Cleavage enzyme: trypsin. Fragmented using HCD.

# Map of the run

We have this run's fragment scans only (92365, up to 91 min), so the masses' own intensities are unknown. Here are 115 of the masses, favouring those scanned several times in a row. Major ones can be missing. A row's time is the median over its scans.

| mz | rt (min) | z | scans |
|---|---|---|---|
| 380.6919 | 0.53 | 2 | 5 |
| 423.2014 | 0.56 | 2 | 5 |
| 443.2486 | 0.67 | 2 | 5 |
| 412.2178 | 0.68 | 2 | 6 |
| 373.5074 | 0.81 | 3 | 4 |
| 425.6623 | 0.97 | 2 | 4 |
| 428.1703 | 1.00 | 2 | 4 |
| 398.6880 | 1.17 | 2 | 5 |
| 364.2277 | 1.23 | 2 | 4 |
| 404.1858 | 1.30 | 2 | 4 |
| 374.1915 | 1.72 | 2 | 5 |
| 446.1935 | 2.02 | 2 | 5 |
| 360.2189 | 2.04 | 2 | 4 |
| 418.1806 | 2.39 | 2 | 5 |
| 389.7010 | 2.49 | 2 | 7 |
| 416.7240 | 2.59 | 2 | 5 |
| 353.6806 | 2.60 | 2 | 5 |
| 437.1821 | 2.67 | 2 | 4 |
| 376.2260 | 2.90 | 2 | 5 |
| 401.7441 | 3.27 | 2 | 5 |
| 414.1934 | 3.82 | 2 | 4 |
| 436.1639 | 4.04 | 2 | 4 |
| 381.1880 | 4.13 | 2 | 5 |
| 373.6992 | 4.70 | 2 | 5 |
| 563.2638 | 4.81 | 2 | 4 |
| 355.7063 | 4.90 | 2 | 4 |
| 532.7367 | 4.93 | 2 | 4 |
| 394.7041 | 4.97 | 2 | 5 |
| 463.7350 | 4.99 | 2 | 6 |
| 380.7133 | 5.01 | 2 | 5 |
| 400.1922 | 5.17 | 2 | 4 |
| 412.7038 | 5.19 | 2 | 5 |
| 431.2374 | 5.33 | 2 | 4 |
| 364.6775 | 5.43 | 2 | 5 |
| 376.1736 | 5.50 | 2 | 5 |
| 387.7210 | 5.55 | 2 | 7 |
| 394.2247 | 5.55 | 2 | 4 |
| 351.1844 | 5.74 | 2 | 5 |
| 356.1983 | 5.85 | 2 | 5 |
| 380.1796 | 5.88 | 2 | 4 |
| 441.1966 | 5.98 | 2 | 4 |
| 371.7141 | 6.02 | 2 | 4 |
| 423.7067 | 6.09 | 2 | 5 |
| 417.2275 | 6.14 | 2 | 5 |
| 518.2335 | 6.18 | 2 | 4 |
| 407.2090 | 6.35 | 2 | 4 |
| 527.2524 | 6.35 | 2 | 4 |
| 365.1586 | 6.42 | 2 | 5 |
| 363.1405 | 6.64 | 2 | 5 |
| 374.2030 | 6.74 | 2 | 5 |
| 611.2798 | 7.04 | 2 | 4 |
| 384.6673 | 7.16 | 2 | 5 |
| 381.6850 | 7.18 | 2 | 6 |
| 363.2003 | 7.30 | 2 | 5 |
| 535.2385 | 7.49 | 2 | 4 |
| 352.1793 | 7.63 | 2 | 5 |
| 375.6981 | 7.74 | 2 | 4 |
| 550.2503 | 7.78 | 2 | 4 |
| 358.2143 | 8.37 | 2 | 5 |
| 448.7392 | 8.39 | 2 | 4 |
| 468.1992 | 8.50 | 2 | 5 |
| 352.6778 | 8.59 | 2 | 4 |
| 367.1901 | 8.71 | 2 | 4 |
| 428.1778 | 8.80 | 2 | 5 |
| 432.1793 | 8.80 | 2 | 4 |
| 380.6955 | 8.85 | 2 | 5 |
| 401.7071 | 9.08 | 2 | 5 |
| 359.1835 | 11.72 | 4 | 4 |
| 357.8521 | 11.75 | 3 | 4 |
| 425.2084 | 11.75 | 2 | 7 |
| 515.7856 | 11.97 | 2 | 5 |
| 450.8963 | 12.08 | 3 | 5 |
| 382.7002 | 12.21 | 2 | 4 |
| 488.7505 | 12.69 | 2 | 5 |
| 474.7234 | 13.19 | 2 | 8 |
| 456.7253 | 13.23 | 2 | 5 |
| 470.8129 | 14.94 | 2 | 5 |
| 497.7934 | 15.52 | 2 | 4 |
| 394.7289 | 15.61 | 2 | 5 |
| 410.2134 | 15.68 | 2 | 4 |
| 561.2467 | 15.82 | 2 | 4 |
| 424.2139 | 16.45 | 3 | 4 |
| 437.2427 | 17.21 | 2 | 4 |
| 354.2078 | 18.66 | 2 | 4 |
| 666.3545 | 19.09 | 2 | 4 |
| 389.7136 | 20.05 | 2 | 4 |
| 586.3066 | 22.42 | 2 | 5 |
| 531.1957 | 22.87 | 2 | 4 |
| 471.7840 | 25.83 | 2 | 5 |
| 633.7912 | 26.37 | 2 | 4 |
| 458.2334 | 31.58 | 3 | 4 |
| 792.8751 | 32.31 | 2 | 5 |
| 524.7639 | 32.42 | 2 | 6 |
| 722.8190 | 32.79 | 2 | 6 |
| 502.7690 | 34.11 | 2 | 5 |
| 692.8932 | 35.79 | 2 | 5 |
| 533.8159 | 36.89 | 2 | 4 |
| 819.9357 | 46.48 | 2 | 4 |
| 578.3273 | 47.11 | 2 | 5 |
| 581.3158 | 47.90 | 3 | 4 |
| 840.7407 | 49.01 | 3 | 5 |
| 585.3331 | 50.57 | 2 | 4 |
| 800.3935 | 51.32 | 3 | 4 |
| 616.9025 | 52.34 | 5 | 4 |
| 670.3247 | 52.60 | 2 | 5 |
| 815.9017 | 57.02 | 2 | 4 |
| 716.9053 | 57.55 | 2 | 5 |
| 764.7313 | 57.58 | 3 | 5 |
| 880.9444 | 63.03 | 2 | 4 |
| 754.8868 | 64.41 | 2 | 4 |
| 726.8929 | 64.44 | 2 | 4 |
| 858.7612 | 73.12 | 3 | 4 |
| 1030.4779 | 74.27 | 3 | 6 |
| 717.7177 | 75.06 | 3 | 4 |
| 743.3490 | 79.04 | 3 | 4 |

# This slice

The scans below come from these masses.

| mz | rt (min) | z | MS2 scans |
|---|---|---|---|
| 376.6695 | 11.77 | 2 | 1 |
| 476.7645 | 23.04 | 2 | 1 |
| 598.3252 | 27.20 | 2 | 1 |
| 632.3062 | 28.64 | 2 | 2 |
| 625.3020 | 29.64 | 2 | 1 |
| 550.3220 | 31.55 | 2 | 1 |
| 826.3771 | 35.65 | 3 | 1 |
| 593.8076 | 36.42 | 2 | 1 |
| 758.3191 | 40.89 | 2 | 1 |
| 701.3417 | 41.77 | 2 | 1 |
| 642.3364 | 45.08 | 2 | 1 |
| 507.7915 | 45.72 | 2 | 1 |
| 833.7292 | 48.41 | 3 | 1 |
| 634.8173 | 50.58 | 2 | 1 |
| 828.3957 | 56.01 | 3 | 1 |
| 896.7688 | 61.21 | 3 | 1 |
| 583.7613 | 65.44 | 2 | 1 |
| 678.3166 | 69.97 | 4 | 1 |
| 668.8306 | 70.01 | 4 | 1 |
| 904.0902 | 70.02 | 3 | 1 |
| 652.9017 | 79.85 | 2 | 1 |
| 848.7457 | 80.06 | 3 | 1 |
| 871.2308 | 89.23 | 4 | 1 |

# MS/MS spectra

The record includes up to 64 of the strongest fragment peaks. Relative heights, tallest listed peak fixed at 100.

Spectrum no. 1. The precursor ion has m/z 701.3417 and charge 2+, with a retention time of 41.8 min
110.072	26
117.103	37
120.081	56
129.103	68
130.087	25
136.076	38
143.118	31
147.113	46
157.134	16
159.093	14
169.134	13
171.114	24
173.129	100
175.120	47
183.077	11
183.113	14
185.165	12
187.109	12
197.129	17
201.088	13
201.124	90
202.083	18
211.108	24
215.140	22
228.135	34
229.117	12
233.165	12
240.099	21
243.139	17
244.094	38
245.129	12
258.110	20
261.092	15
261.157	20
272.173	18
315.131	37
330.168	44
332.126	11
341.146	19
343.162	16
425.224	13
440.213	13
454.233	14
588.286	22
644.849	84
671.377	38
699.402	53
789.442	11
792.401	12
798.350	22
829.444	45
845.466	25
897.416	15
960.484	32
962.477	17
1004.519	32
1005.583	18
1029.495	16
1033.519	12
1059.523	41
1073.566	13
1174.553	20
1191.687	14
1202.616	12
Best candidate: VQDPSSTVYFMK, probability 99%
Assignments: 120.081 F immonium | 129.103 y1-H2O | 130.087 y1-NH3 | 136.076 Y immonium | 147.113 y1 | 211.108 b2-NH3 | 228.135 b2 | 341.146 internal-QDP | 343.162 b3 | 425.224 y3 | 440.213 b4 | 588.286 y4 | 962.477 y8 | 1059.523 y9 | 1174.553 y10

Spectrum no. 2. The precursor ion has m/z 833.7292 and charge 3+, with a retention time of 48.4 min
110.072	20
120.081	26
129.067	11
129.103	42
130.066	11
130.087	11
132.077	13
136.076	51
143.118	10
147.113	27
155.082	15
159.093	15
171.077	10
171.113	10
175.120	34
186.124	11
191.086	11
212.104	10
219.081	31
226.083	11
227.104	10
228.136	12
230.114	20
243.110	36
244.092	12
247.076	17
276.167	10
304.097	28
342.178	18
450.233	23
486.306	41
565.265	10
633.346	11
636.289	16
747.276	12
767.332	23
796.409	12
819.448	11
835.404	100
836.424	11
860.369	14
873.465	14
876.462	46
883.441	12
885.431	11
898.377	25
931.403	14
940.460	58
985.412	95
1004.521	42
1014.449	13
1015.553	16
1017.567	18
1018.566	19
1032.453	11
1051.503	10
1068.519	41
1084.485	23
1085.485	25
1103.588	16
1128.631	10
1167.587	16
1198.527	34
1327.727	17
Best candidate: AGDSSAEELATATQVQGSYM[Oxidation]PITR, probability 99%
Assignments: 129.067 b2 | 136.076 Y immonium | 175.120 y1 | 186.124 y3-H2O^2 | 226.083 b3-H2O | 244.092 b3 | 276.167 y2 | 486.306 y4 | 633.346 y5 | 747.276 b8 | 796.409 y6 | 860.369 b9 | 876.462 y8-CH4SO | 883.441 y7 | 931.403 b10 | 940.460 y8 | 1004.521 y9-CH4SO | 1014.449 b11-H2O | 1032.453 b11 | 1051.503 y9-NH3 | 1068.519 y9 | 1085.485 b12-H2O | 1103.588 y10-CH4SO | 1167.587 y10
Probable second peptide in the scan: DMGYNVSMMADSTSR (2+, m/z 832.84): 247.076 b2 | 304.097 b3 | 450.233 y4 | 898.377 y8 | 985.412 y9 | 1084.485 y10 | 1198.527 y11

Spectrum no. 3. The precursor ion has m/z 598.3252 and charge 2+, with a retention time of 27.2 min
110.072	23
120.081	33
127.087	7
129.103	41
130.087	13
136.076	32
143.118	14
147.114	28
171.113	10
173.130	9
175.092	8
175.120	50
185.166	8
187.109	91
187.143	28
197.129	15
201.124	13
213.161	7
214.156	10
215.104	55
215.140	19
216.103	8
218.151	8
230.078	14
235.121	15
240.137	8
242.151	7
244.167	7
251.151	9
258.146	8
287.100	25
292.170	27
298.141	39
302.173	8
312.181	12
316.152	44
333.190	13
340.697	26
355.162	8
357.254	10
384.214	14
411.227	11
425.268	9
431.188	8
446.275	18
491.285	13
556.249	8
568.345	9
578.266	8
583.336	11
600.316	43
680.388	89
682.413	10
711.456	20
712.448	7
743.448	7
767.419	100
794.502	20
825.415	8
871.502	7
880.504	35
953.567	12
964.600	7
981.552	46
Best candidate: DVTISPHISAR, probability 99%
Assignments: 110.072 H immonium | 173.130 internal-VT-CO | 175.120 y1 | 187.109 a2 | 187.143 internal-TI-CO | 197.129 internal-TI-H2O | 201.124 internal-VT | 215.104 b2 | 215.140 internal-TI | 235.121 internal-PH | 251.151 internal-HI | 292.170 y5^2 | 298.141 b3-H2O | 302.173 internal-TIS | 316.152 b3 | 333.190 y3 | 340.697 y6^2 | 384.214 y7^2 | 411.227 b4-H2O | 446.275 y4 | 491.285 y9^2 | 583.336 y5 | 680.388 y6 | 767.419 y7 | 880.504 y8 | 981.552 y9

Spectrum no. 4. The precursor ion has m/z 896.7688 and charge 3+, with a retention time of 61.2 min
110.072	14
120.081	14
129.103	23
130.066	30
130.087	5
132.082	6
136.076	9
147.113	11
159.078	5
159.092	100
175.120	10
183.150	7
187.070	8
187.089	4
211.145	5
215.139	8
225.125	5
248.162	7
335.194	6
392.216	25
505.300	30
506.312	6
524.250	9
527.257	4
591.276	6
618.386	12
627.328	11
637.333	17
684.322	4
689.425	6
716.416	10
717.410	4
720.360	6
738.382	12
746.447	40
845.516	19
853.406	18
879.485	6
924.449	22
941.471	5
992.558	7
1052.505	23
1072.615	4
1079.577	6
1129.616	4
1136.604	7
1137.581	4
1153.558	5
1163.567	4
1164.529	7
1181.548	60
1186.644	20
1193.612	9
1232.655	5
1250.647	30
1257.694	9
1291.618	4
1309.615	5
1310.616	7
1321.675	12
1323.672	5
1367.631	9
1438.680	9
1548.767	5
Best candidate: DAVTHLTDAQEWAGGGSM[Oxidation]VGAILGSTK, probability 99%
Assignments: 110.072 H immonium | 129.103 y1-H2O | 130.087 y1-NH3 | 147.113 y1 | 159.078 a2 | 159.092 y3-H2O^2 | 187.070 b2 | 215.139 internal-LT | 248.162 y2 | 335.194 y3 | 392.216 y4 | 505.300 y5 | 524.250 b5 | 591.276 b11^2 | 618.386 y6 | 637.333 b6 | 684.322 b12^2 | 689.425 y7 | 738.382 b7 | 746.447 y8 | 845.516 y9 | 853.406 b8 | 924.449 b9 | 992.558 y10 | 1052.505 b10 | 1079.577 y11 | 1136.604 y12 | 1153.558 a11 | 1164.529 b11-NH3 | 1181.548 b11 | 1186.644 y14-CH4SO | 1193.612 y13 | 1232.655 y14-H2O | 1250.647 y14 | 1257.694 y15-CH4SO | 1321.675 y15 | 1367.631 b12 | 1438.680 b13

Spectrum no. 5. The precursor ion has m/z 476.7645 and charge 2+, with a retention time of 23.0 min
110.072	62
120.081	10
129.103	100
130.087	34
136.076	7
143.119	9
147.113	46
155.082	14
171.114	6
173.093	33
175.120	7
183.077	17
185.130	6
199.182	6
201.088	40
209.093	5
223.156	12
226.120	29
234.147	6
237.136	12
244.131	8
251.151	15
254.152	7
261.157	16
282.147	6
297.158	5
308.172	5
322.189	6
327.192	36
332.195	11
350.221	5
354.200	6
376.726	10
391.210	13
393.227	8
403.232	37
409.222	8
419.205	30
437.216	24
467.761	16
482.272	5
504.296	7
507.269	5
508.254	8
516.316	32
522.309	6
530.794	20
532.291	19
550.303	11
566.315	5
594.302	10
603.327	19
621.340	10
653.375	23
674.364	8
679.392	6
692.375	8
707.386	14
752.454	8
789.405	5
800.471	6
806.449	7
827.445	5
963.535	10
Best candidate: EAVHIAANK, probability 99%
Assignments: 110.072 H immonium | 129.103 y1-H2O | 130.087 y1-NH3 | 143.119 internal-AV-CO | 147.113 y1 | 171.114 internal-AV | 173.093 a2 | 183.077 b2-H2O | 185.130 internal-IA | 201.088 b2 | 223.156 internal-HI-CO | 237.136 internal-VH | 244.131 y2-NH3 | 251.151 internal-HI | 261.157 y2 | 282.147 b3-H2O | 308.172 internal-AVH | 322.189 internal-HIA | 327.192 y6^2 | 332.195 y3 | 350.221 internal-VHI | 376.726 y7^2 | 393.227 internal-HIAA | 403.232 y4 | 409.222 a4 | 419.205 b4-H2O | 437.216 b4 | 467.761 prec-H2O^2 | 516.316 y5 | 522.309 a5 | 532.291 b5-H2O | 550.303 b5 | 603.327 b6-H2O | 621.340 b6 | 653.375 y6 | 674.364 b7-H2O | 692.375 b7 | 806.449 y8-NH3

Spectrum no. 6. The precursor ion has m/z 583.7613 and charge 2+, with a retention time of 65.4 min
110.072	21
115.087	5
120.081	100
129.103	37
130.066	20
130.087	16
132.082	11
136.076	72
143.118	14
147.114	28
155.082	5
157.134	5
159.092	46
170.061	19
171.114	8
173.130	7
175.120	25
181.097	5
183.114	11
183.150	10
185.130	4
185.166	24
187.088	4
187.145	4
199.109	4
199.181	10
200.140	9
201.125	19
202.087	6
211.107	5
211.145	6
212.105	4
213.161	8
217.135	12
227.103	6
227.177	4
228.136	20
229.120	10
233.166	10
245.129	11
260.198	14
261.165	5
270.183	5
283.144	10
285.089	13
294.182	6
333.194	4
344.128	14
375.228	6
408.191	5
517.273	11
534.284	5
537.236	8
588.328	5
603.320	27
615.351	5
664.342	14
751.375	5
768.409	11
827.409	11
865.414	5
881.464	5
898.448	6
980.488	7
Best candidate: WDFDPMDLK, probability 99%
Assignments: 120.081 F immonium | 129.103 y1-H2O | 130.087 y1-NH3 | 147.114 y1 | 159.092 W immonium | 260.198 y2 | 344.128 internal-DPM | 375.228 y3 | 603.320 y5 | 865.414 y7

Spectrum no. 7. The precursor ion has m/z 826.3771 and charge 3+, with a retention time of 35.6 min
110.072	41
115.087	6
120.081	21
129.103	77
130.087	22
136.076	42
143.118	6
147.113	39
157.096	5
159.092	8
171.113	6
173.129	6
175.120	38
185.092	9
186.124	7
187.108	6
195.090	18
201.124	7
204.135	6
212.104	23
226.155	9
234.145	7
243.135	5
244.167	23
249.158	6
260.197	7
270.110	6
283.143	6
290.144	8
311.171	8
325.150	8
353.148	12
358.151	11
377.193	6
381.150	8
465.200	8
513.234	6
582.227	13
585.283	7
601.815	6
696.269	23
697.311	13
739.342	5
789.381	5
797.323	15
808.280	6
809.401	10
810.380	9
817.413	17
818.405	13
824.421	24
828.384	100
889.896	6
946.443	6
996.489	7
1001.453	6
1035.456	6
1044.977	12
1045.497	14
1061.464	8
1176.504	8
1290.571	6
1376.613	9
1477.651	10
Best candidate: EGTTPNVSDVTSLDDEPKNDESK, probability 90%
Assignments: 129.103 y1-H2O | 130.087 y1-NH3 | 147.113 y1 | 234.145 y2 | 270.110 b3-H2O | 739.342 y13^2 | 817.413 y7 | 889.896 y16^2 | 946.443 y8 | 1044.977 y19^2 | 1061.464 y9 | 1176.504 y10 | 1376.613 y12 | 1477.651 y13

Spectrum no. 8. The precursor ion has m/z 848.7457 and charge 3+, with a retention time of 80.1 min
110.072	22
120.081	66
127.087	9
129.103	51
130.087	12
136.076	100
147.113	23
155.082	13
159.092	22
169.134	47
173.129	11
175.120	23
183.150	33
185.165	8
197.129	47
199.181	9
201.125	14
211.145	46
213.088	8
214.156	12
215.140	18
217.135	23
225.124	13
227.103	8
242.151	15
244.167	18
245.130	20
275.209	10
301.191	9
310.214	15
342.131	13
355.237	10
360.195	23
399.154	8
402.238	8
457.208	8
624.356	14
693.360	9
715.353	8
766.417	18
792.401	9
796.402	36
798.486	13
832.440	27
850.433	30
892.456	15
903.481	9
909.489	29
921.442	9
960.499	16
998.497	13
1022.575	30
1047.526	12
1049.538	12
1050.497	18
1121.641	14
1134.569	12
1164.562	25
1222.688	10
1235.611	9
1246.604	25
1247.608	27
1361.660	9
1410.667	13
Best candidate: QLIFTFPEDAM[Oxidation]TSSGAPFWSAPK, probability 80%; or QLIFTFPEDSMTSSGAPFWSAPK, probability 10%
Assignments under the best match: 120.081 F immonium | 129.103 y1-H2O | 130.087 y1-NH3 | 147.113 y1 | 159.092 W immonium | 214.156 a2 | 225.124 b2-NH3 | 242.151 b2 | 244.167 y2 | 342.131 internal-PED | 355.237 b3 | 402.238 y4 | 832.440 y7 | 903.481 y8 | 960.499 y9 | 1047.526 y10 | 1134.569 y11 | 1235.611 y12 | 1410.667 b12

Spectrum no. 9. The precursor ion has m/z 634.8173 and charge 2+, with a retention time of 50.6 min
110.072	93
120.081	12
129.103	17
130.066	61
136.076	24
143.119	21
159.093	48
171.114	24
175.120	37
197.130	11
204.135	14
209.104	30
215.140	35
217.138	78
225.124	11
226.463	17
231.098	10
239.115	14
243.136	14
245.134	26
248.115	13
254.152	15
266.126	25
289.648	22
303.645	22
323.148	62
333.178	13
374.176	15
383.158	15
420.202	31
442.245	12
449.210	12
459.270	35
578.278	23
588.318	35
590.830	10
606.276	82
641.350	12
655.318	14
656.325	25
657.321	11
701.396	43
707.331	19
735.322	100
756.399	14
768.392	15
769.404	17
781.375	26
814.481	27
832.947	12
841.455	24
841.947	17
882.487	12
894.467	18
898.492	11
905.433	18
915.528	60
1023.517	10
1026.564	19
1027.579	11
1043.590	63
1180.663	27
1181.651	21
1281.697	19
Best candidate: MLELGYDIEGK isolated at M+1, probability 80%
Assignments: 129.103 y1-H2O | 136.076 Y immonium | 204.135 y2 | 217.138 a2 | 245.134 b2 | 333.178 y3 | 374.176 b3 | 707.331 b6 | 781.375 y7 | 894.467 y8 | 1023.517 y9

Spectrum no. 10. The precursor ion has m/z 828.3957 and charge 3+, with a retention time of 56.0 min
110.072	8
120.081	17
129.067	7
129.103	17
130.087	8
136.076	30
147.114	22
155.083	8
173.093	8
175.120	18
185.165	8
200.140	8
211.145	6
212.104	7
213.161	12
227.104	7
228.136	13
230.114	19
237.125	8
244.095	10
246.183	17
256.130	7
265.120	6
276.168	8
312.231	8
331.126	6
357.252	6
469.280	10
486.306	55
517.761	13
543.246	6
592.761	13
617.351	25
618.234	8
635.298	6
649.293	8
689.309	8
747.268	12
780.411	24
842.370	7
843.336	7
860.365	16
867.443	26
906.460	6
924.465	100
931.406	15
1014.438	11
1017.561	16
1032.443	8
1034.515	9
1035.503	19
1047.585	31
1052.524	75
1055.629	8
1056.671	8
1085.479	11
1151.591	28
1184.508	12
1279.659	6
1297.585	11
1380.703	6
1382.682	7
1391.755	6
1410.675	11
Against scan 2, the neutral mass is about 16.00 Da lighter. Shared peaks include scan 2's b2, b3, b9, b10, b11, y1, y2 and y4. Shifted by that mass: that scan's y5 to 617.351, y6 to 780.411, y7 to 867.443, y8 to 924.465, y9 to 1052.524.
Best candidate: AGDSSAEELATATQVQGSYMPITR, probability 99%
Assignments: 129.067 b2 | 136.076 Y immonium | 155.083 internal-AT-H2O | 173.093 internal-AT | 175.120 y1 | 200.140 internal-QV-CO | 211.145 internal-PI | 212.104 internal-TQ-H2O | 228.136 internal-QV | 230.114 internal-TQ | 244.095 b3 | 276.168 y2 | 331.126 b4 | 469.280 y4-NH3 | 486.306 y4 | 517.761 y9-H2O^2 | 617.351 y5 | 618.234 b7 | 780.411 y6 | 860.365 b9 | 867.443 y7 | 906.460 y8-H2O | 924.465 y8 | 931.406 b10 | 1014.438 b11-H2O | 1032.443 b11 | 1034.515 y9-H2O | 1035.503 y9-NH3 | 1052.524 y9 | 1085.479 b12-H2O | 1151.591 y10 | 1279.659 y11 | 1380.703 y12

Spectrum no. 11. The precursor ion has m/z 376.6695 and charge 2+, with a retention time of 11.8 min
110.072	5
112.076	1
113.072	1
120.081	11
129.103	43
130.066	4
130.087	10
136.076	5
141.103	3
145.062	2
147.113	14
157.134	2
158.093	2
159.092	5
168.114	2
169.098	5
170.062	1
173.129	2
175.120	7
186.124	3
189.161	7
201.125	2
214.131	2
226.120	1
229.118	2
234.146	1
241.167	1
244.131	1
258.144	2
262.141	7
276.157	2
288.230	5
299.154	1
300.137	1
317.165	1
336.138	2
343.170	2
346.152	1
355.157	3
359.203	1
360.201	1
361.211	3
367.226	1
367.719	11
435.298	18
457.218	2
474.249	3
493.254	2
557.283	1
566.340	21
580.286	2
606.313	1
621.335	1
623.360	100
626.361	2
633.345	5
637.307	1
Best candidate: DGSGNFR, probability 90%
Assignments: 120.081 F immonium | 145.062 a2 | 158.093 y1-NH3 | 175.120 y1 | 493.254 y4 | 580.286 y5 | 637.307 y6

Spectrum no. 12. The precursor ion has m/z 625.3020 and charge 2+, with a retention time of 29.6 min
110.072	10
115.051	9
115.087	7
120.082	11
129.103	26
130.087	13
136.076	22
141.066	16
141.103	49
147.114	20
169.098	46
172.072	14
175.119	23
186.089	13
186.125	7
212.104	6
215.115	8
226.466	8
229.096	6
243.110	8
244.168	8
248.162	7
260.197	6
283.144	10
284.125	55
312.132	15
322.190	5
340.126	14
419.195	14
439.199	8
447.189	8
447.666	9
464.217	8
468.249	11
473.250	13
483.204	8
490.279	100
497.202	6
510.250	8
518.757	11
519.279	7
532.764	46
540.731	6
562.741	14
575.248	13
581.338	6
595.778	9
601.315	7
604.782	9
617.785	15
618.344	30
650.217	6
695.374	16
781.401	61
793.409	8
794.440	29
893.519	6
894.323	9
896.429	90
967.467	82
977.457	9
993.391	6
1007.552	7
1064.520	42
Best candidate: GGAPADYQPAFR, probability 99%
Assignments: 115.051 b2 | 120.082 F immonium | 136.076 Y immonium | 141.103 internal-AP-CO | 169.098 internal-AP | 175.119 y1 | 186.089 b3 | 283.144 b4 | 284.125 internal-PAD | 322.190 y2 | 447.189 internal-PADY | 473.250 y4-NH3 | 490.279 y4 | 532.764 y9^2 | 575.248 internal-PADYQ | 601.315 y5-NH3 | 618.344 y5 | 781.401 y6 | 896.429 y7 | 967.467 y8 | 1064.520 y9

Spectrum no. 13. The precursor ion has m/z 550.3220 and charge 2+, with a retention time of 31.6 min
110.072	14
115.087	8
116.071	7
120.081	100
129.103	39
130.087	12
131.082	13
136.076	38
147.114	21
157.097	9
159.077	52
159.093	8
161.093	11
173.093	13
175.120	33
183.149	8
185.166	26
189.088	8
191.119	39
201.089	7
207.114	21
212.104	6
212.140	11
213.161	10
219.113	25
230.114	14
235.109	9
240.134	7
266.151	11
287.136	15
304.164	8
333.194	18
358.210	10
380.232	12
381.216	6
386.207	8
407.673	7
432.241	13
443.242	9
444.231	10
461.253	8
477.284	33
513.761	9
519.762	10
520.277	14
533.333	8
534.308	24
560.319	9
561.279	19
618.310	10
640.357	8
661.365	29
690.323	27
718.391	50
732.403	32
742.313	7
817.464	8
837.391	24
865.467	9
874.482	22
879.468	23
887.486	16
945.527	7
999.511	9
Best candidate: unassigned

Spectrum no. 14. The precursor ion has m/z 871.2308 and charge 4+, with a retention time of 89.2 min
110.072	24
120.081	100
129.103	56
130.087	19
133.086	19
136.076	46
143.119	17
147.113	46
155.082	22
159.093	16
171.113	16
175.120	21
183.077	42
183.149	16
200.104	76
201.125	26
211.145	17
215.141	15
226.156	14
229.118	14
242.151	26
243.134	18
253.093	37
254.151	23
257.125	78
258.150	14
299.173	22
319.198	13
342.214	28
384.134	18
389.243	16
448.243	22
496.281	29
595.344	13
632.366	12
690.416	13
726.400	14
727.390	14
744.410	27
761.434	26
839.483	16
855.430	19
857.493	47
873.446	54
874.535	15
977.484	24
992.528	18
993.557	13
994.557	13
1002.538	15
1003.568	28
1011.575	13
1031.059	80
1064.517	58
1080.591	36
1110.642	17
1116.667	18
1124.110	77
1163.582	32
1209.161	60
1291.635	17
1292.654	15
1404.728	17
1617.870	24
Best candidate: IQGIGAGFIPGVLEVGLIDEVIQVSSEEAIETAK, probability 90%
Assignments: 120.081 F immonium | 129.103 y1-H2O | 130.087 y1-NH3 | 147.113 y1 | 201.125 y2-NH3 | 242.151 b2 | 254.151 internal-PGV | 299.173 b3 | 319.198 y3 | 448.243 y4 | 496.281 internal-PGVLE | 595.344 internal-PGVLEV | 632.366 y6 | 726.400 b8-H2O | 727.390 b8-NH3 | 744.410 b8 | 839.483 b9-H2O | 857.493 b9 | 977.484 y9 | 993.557 b11-H2O | 994.557 b11-H2O iso1 | 1011.575 b11 | 1064.517 y10 | 1110.642 b12 | 1163.582 y11 | 1291.635 y12 | 1404.728 y13

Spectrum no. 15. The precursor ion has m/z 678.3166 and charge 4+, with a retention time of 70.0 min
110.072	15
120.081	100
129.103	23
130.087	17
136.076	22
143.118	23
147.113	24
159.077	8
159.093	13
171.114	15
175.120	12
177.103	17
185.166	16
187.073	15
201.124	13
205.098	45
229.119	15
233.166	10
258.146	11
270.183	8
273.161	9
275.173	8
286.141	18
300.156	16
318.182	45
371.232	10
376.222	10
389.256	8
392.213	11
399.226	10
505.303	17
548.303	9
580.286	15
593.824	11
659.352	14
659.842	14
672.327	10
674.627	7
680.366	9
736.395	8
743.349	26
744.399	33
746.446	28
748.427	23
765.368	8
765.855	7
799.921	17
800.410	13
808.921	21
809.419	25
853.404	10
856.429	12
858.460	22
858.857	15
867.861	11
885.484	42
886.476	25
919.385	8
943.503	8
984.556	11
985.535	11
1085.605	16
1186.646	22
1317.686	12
Best candidate: unassigned

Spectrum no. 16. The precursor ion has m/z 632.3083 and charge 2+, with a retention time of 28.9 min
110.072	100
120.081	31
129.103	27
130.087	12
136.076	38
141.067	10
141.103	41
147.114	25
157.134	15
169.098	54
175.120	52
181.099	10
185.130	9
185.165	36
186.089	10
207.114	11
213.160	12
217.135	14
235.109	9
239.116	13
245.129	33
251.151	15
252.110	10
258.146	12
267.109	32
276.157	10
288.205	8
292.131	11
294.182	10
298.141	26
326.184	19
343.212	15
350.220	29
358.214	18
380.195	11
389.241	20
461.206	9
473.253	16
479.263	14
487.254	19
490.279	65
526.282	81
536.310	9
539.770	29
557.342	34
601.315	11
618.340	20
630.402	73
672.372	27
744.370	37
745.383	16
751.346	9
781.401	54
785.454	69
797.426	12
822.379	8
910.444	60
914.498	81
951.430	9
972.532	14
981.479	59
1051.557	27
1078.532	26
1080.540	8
Best candidate: no peptide assigned

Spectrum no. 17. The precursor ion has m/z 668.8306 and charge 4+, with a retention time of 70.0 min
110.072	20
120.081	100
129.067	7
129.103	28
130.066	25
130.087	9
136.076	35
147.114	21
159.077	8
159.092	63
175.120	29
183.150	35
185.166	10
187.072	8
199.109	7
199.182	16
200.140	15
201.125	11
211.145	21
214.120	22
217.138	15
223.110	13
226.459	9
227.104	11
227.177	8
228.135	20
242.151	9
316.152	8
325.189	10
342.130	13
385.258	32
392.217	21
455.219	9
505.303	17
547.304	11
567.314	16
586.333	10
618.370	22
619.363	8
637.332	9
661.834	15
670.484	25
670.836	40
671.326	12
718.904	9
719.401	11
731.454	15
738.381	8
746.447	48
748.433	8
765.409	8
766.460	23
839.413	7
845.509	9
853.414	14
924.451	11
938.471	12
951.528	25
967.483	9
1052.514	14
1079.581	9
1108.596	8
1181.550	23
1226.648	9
Relative to scan 4, this peptide measures about 15.99 Da lighter. Shared peaks include that scan's b9, b10, b11, y1, y4, y5, y8 and y9.
Best candidate: DAVTHLTDAQEWAGGGSMVGAILGSTK, probability 99%
Assignments: 110.072 H immonium | 129.103 y1-H2O | 130.087 y1-NH3 | 147.114 y1 | 159.077 a2 | 159.092 y3-H2O^2 | 187.072 b2 | 228.135 internal-VGA | 242.151 internal-GAI | 392.217 y4 | 505.303 y5 | 637.332 b6 | 738.381 b7 | 746.447 y8 | 845.509 y9 | 853.414 b8 | 924.451 b9 | 1052.514 b10 | 1181.550 b11

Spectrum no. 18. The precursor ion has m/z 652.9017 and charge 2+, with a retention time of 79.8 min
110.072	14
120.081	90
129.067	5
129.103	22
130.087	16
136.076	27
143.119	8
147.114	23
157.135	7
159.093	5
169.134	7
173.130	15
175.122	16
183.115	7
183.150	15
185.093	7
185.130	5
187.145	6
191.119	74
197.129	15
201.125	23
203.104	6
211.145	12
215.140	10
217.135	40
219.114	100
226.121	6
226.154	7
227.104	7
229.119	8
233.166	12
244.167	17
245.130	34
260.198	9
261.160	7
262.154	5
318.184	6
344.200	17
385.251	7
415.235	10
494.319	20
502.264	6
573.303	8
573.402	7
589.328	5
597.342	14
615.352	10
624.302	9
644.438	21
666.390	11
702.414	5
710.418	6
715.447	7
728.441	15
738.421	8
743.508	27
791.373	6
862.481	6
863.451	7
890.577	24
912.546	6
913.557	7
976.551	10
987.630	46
Best candidate: AFVPFVASLLLK, probability 99%
Assignments: 120.081 F immonium | 129.103 y1-H2O | 130.087 y1-NH3 | 147.114 y1 | 169.134 internal-VP-CO | 173.130 internal-SL-CO | 183.115 internal-SL-H2O | 191.119 a2 | 197.129 internal-VP | 201.125 internal-SL | 217.135 internal-PF-CO | 219.114 b2 | 245.130 internal-PF | 260.198 y2 | 318.184 b3 | 344.200 internal-FVP | 415.235 b4 | 494.319 y9^2 | 573.402 y5 | 615.352 internal-PFVASL | 644.438 y6 | 743.508 y7 | 890.577 y8 | 987.630 y9

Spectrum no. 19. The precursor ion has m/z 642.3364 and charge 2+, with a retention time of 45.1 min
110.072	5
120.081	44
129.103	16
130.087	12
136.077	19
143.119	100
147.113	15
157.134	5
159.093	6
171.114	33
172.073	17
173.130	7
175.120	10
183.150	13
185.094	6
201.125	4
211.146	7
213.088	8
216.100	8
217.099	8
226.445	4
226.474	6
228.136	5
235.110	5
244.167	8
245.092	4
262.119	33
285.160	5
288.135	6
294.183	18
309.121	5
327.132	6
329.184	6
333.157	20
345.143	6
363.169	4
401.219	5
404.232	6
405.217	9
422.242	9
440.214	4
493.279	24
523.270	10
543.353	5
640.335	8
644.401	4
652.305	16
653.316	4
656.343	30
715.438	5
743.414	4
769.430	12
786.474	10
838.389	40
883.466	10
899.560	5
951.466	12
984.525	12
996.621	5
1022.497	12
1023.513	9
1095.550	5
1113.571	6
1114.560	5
Best candidate: GIETNLYAQFK, probability 99%
Assignments: 120.081 F immonium | 129.103 y1-H2O | 130.087 y1-NH3 | 136.077 Y immonium | 143.119 a2 | 147.113 y1 | 171.114 b2 | 216.100 internal-TN | 228.136 internal-NL | 235.110 internal-YA | 294.183 y2 | 327.132 internal-ETN-H2O | 329.184 internal-TNL | 345.143 internal-ETN | 363.169 internal-YAQ | 404.232 y3-H2O | 405.217 y3-NH3 | 422.242 y3 | 493.279 y4 | 656.343 y5 | 769.430 y6 | 883.466 y7 | 984.525 y8 | 1095.550 y9-H2O | 1113.571 y9
Probable second peptide in the scan: GNLPLAATPSIVK (2+, m/z 640.88): 172.073 b2 | 543.353 y5 | 644.401 y6 | 715.438 y7 | 786.474 y8 | 899.560 y9 | 996.621 y10

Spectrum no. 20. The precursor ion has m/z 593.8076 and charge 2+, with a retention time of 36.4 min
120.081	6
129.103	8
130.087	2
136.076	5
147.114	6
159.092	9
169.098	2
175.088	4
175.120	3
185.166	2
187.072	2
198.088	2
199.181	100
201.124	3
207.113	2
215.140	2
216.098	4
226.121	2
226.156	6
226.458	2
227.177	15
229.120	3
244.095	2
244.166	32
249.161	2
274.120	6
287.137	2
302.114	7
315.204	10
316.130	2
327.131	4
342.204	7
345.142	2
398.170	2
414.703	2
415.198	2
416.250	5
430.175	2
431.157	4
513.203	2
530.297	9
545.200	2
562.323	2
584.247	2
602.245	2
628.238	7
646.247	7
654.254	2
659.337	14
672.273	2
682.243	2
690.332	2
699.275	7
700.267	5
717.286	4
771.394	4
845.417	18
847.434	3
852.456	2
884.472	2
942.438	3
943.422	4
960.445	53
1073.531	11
Best candidate: ILDWENTAPK, probability 50%; or IIDWENTAPK, probability 50%
Assignments under the best match: 129.103 y1-H2O | 130.087 y1-NH3 | 147.114 y1 | 159.092 W immonium | 169.098 internal-AP | 198.088 internal-NT-H2O | 199.181 a2 | 201.124 internal-LD-CO | 216.098 internal-NT | 226.156 y2-H2O | 227.177 b2 | 229.120 internal-LD | 244.095 internal-EN | 244.166 y2 | 274.120 internal-DW-CO | 287.137 internal-NTA | 302.114 internal-DW | 315.204 y3 | 316.130 internal-WE | 327.131 internal-ENT-H2O | 342.204 b3 | 345.142 internal-ENT | 414.703 y7-NH3^2 | 415.198 internal-LDW | 416.250 y4 | 430.175 internal-WEN | 431.157 internal-DWE | 530.297 y5 | 545.200 internal-DWEN | 659.337 y6 | 845.417 y7 | 942.438 y8-H2O | 943.422 y8-NH3 | 960.445 y8 | 1073.531 y9

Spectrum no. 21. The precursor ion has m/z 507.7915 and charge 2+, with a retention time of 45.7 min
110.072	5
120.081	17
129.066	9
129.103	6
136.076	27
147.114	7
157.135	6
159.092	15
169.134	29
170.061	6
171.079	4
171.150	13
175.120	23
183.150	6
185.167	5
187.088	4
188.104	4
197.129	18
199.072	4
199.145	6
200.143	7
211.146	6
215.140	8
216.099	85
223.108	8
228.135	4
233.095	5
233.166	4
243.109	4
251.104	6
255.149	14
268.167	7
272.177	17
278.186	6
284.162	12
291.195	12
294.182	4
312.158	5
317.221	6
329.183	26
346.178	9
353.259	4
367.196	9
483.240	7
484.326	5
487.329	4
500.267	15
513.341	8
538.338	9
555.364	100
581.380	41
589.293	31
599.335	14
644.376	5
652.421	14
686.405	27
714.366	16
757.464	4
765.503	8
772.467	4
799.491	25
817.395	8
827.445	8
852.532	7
Best candidate: TNLMPGLLR, probability 65%
Assignments: 175.120 y1 | 188.104 a2 | 199.072 b2-NH3 | 216.099 b2 | 268.167 internal-PGL | 278.186 y5^2 | 312.158 b3-NH3 | 329.183 b3 | 538.338 y5-NH3 | 555.364 y5 | 686.405 y6 | 799.491 y7
Probable second peptide in the scan: YSLAPLVPR (2+, m/z 508.30): 251.104 b2 | 484.326 y4 | 581.380 y5 | 652.421 y6 | 765.503 y7 | 852.532 y8

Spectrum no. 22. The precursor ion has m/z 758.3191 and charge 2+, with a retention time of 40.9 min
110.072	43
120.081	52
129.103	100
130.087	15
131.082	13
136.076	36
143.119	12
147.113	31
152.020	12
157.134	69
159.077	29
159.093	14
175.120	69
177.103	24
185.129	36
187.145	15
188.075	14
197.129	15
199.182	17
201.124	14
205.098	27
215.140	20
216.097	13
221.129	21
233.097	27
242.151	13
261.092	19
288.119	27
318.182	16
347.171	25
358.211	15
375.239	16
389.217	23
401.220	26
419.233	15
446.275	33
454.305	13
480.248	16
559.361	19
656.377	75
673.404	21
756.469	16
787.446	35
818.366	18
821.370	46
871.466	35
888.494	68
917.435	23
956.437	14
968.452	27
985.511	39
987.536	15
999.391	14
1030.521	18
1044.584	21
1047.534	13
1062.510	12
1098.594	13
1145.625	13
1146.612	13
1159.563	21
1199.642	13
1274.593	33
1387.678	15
Best candidate: METGEFPEDGFEK, probability 90%
Assignments: 120.081 F immonium | 129.103 y1-H2O | 130.087 y1-NH3 | 147.113 y1 | 233.097 a2 | 261.092 b2 | 480.248 y4 | 821.370 y7
Probable second peptide in the scan: GFLTINSQPAVNGAK (2+, m/z 758.91): 205.098 b2 | 318.182 b3 | 389.217 y4 | 419.233 b4 | 656.377 y7 | 871.466 y9 | 985.511 y10 | 1098.594 y11 | 1199.642 y12

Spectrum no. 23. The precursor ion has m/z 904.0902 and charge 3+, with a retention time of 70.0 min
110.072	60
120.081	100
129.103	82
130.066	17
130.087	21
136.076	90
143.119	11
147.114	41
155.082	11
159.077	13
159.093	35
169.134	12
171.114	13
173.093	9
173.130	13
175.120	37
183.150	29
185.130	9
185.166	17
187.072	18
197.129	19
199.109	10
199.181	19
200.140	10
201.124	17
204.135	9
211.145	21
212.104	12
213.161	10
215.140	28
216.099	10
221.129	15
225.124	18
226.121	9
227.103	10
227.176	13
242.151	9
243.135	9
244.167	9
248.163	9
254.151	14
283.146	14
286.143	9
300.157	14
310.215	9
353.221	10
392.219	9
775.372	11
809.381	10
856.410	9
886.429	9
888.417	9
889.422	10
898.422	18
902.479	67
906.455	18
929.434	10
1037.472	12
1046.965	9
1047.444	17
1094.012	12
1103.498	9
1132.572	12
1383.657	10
Best candidate: DAVTHLTDAQEWAGGGSMVGAILGSTK and a potassium ion in place of a proton (+37.956 Da), position not fixed by the fragments, probability 35%
Assignments: 110.072 H immonium | 129.103 y1-H2O | 130.087 y1-NH3 | 147.114 y1 | 159.077 a2 | 159.093 y3-H2O^2 | 187.072 b2 | 242.151 internal-GAI | 248.163 y2 | 286.143 b3 | 392.219 y4 | 898.422 prec-NH3^3 | 929.434 y19^2 | 1037.472 y21^2 | 1094.012 y22^2 | 1103.498 b22^2

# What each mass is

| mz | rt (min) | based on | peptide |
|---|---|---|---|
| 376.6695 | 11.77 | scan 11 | DGSGNFR |
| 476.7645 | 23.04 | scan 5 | EAVHIAANK |
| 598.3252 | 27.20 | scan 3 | DVTISPHISAR |
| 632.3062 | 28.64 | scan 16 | unknown |
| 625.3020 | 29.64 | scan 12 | GGAPADYQPAFR |
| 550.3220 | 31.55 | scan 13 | unknown |
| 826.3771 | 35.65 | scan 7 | EGTTPNVSDVTSLDDEPKNDESK |
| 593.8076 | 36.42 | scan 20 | ILDWENTAPK (I or L uncertain) |
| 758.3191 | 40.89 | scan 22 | METGEFPEDGFEK |
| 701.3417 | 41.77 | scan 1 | VQDPSSTVYFMK |
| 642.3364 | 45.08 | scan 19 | GIETNLYAQFK |
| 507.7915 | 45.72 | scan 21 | TNLMPGLLR (uncertain) |
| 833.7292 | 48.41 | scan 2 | AGDSSAEELATATQVQGSYM[Oxidation]PITR |
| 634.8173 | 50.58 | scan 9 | MLELGYDIEGK isolated at M+1 (uncertain) |
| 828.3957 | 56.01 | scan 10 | AGDSSAEELATATQVQGSYMPITR |
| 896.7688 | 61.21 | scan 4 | DAVTHLTDAQEWAGGGSM[Oxidation]VGAILGSTK |
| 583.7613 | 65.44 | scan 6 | WDFDPMDLK |
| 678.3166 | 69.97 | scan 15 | unknown |
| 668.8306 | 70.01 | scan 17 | DAVTHLTDAQEWAGGGSMVGAILGSTK |
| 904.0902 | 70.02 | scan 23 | DAVTHLTDAQEWAGGGSMVGAILGSTK plus a potassium ion in place of a proton (+37.956 Da), site not determined (only a guess) |
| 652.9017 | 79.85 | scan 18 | AFVPFVASLLLK |
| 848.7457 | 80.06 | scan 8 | QLIFTFPEDAM[Oxidation]TSSGAPFWSAPK (uncertain) |
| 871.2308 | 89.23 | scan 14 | IQGIGAGFIPGVLEVGLIDEVIQVSSEEAIETAK |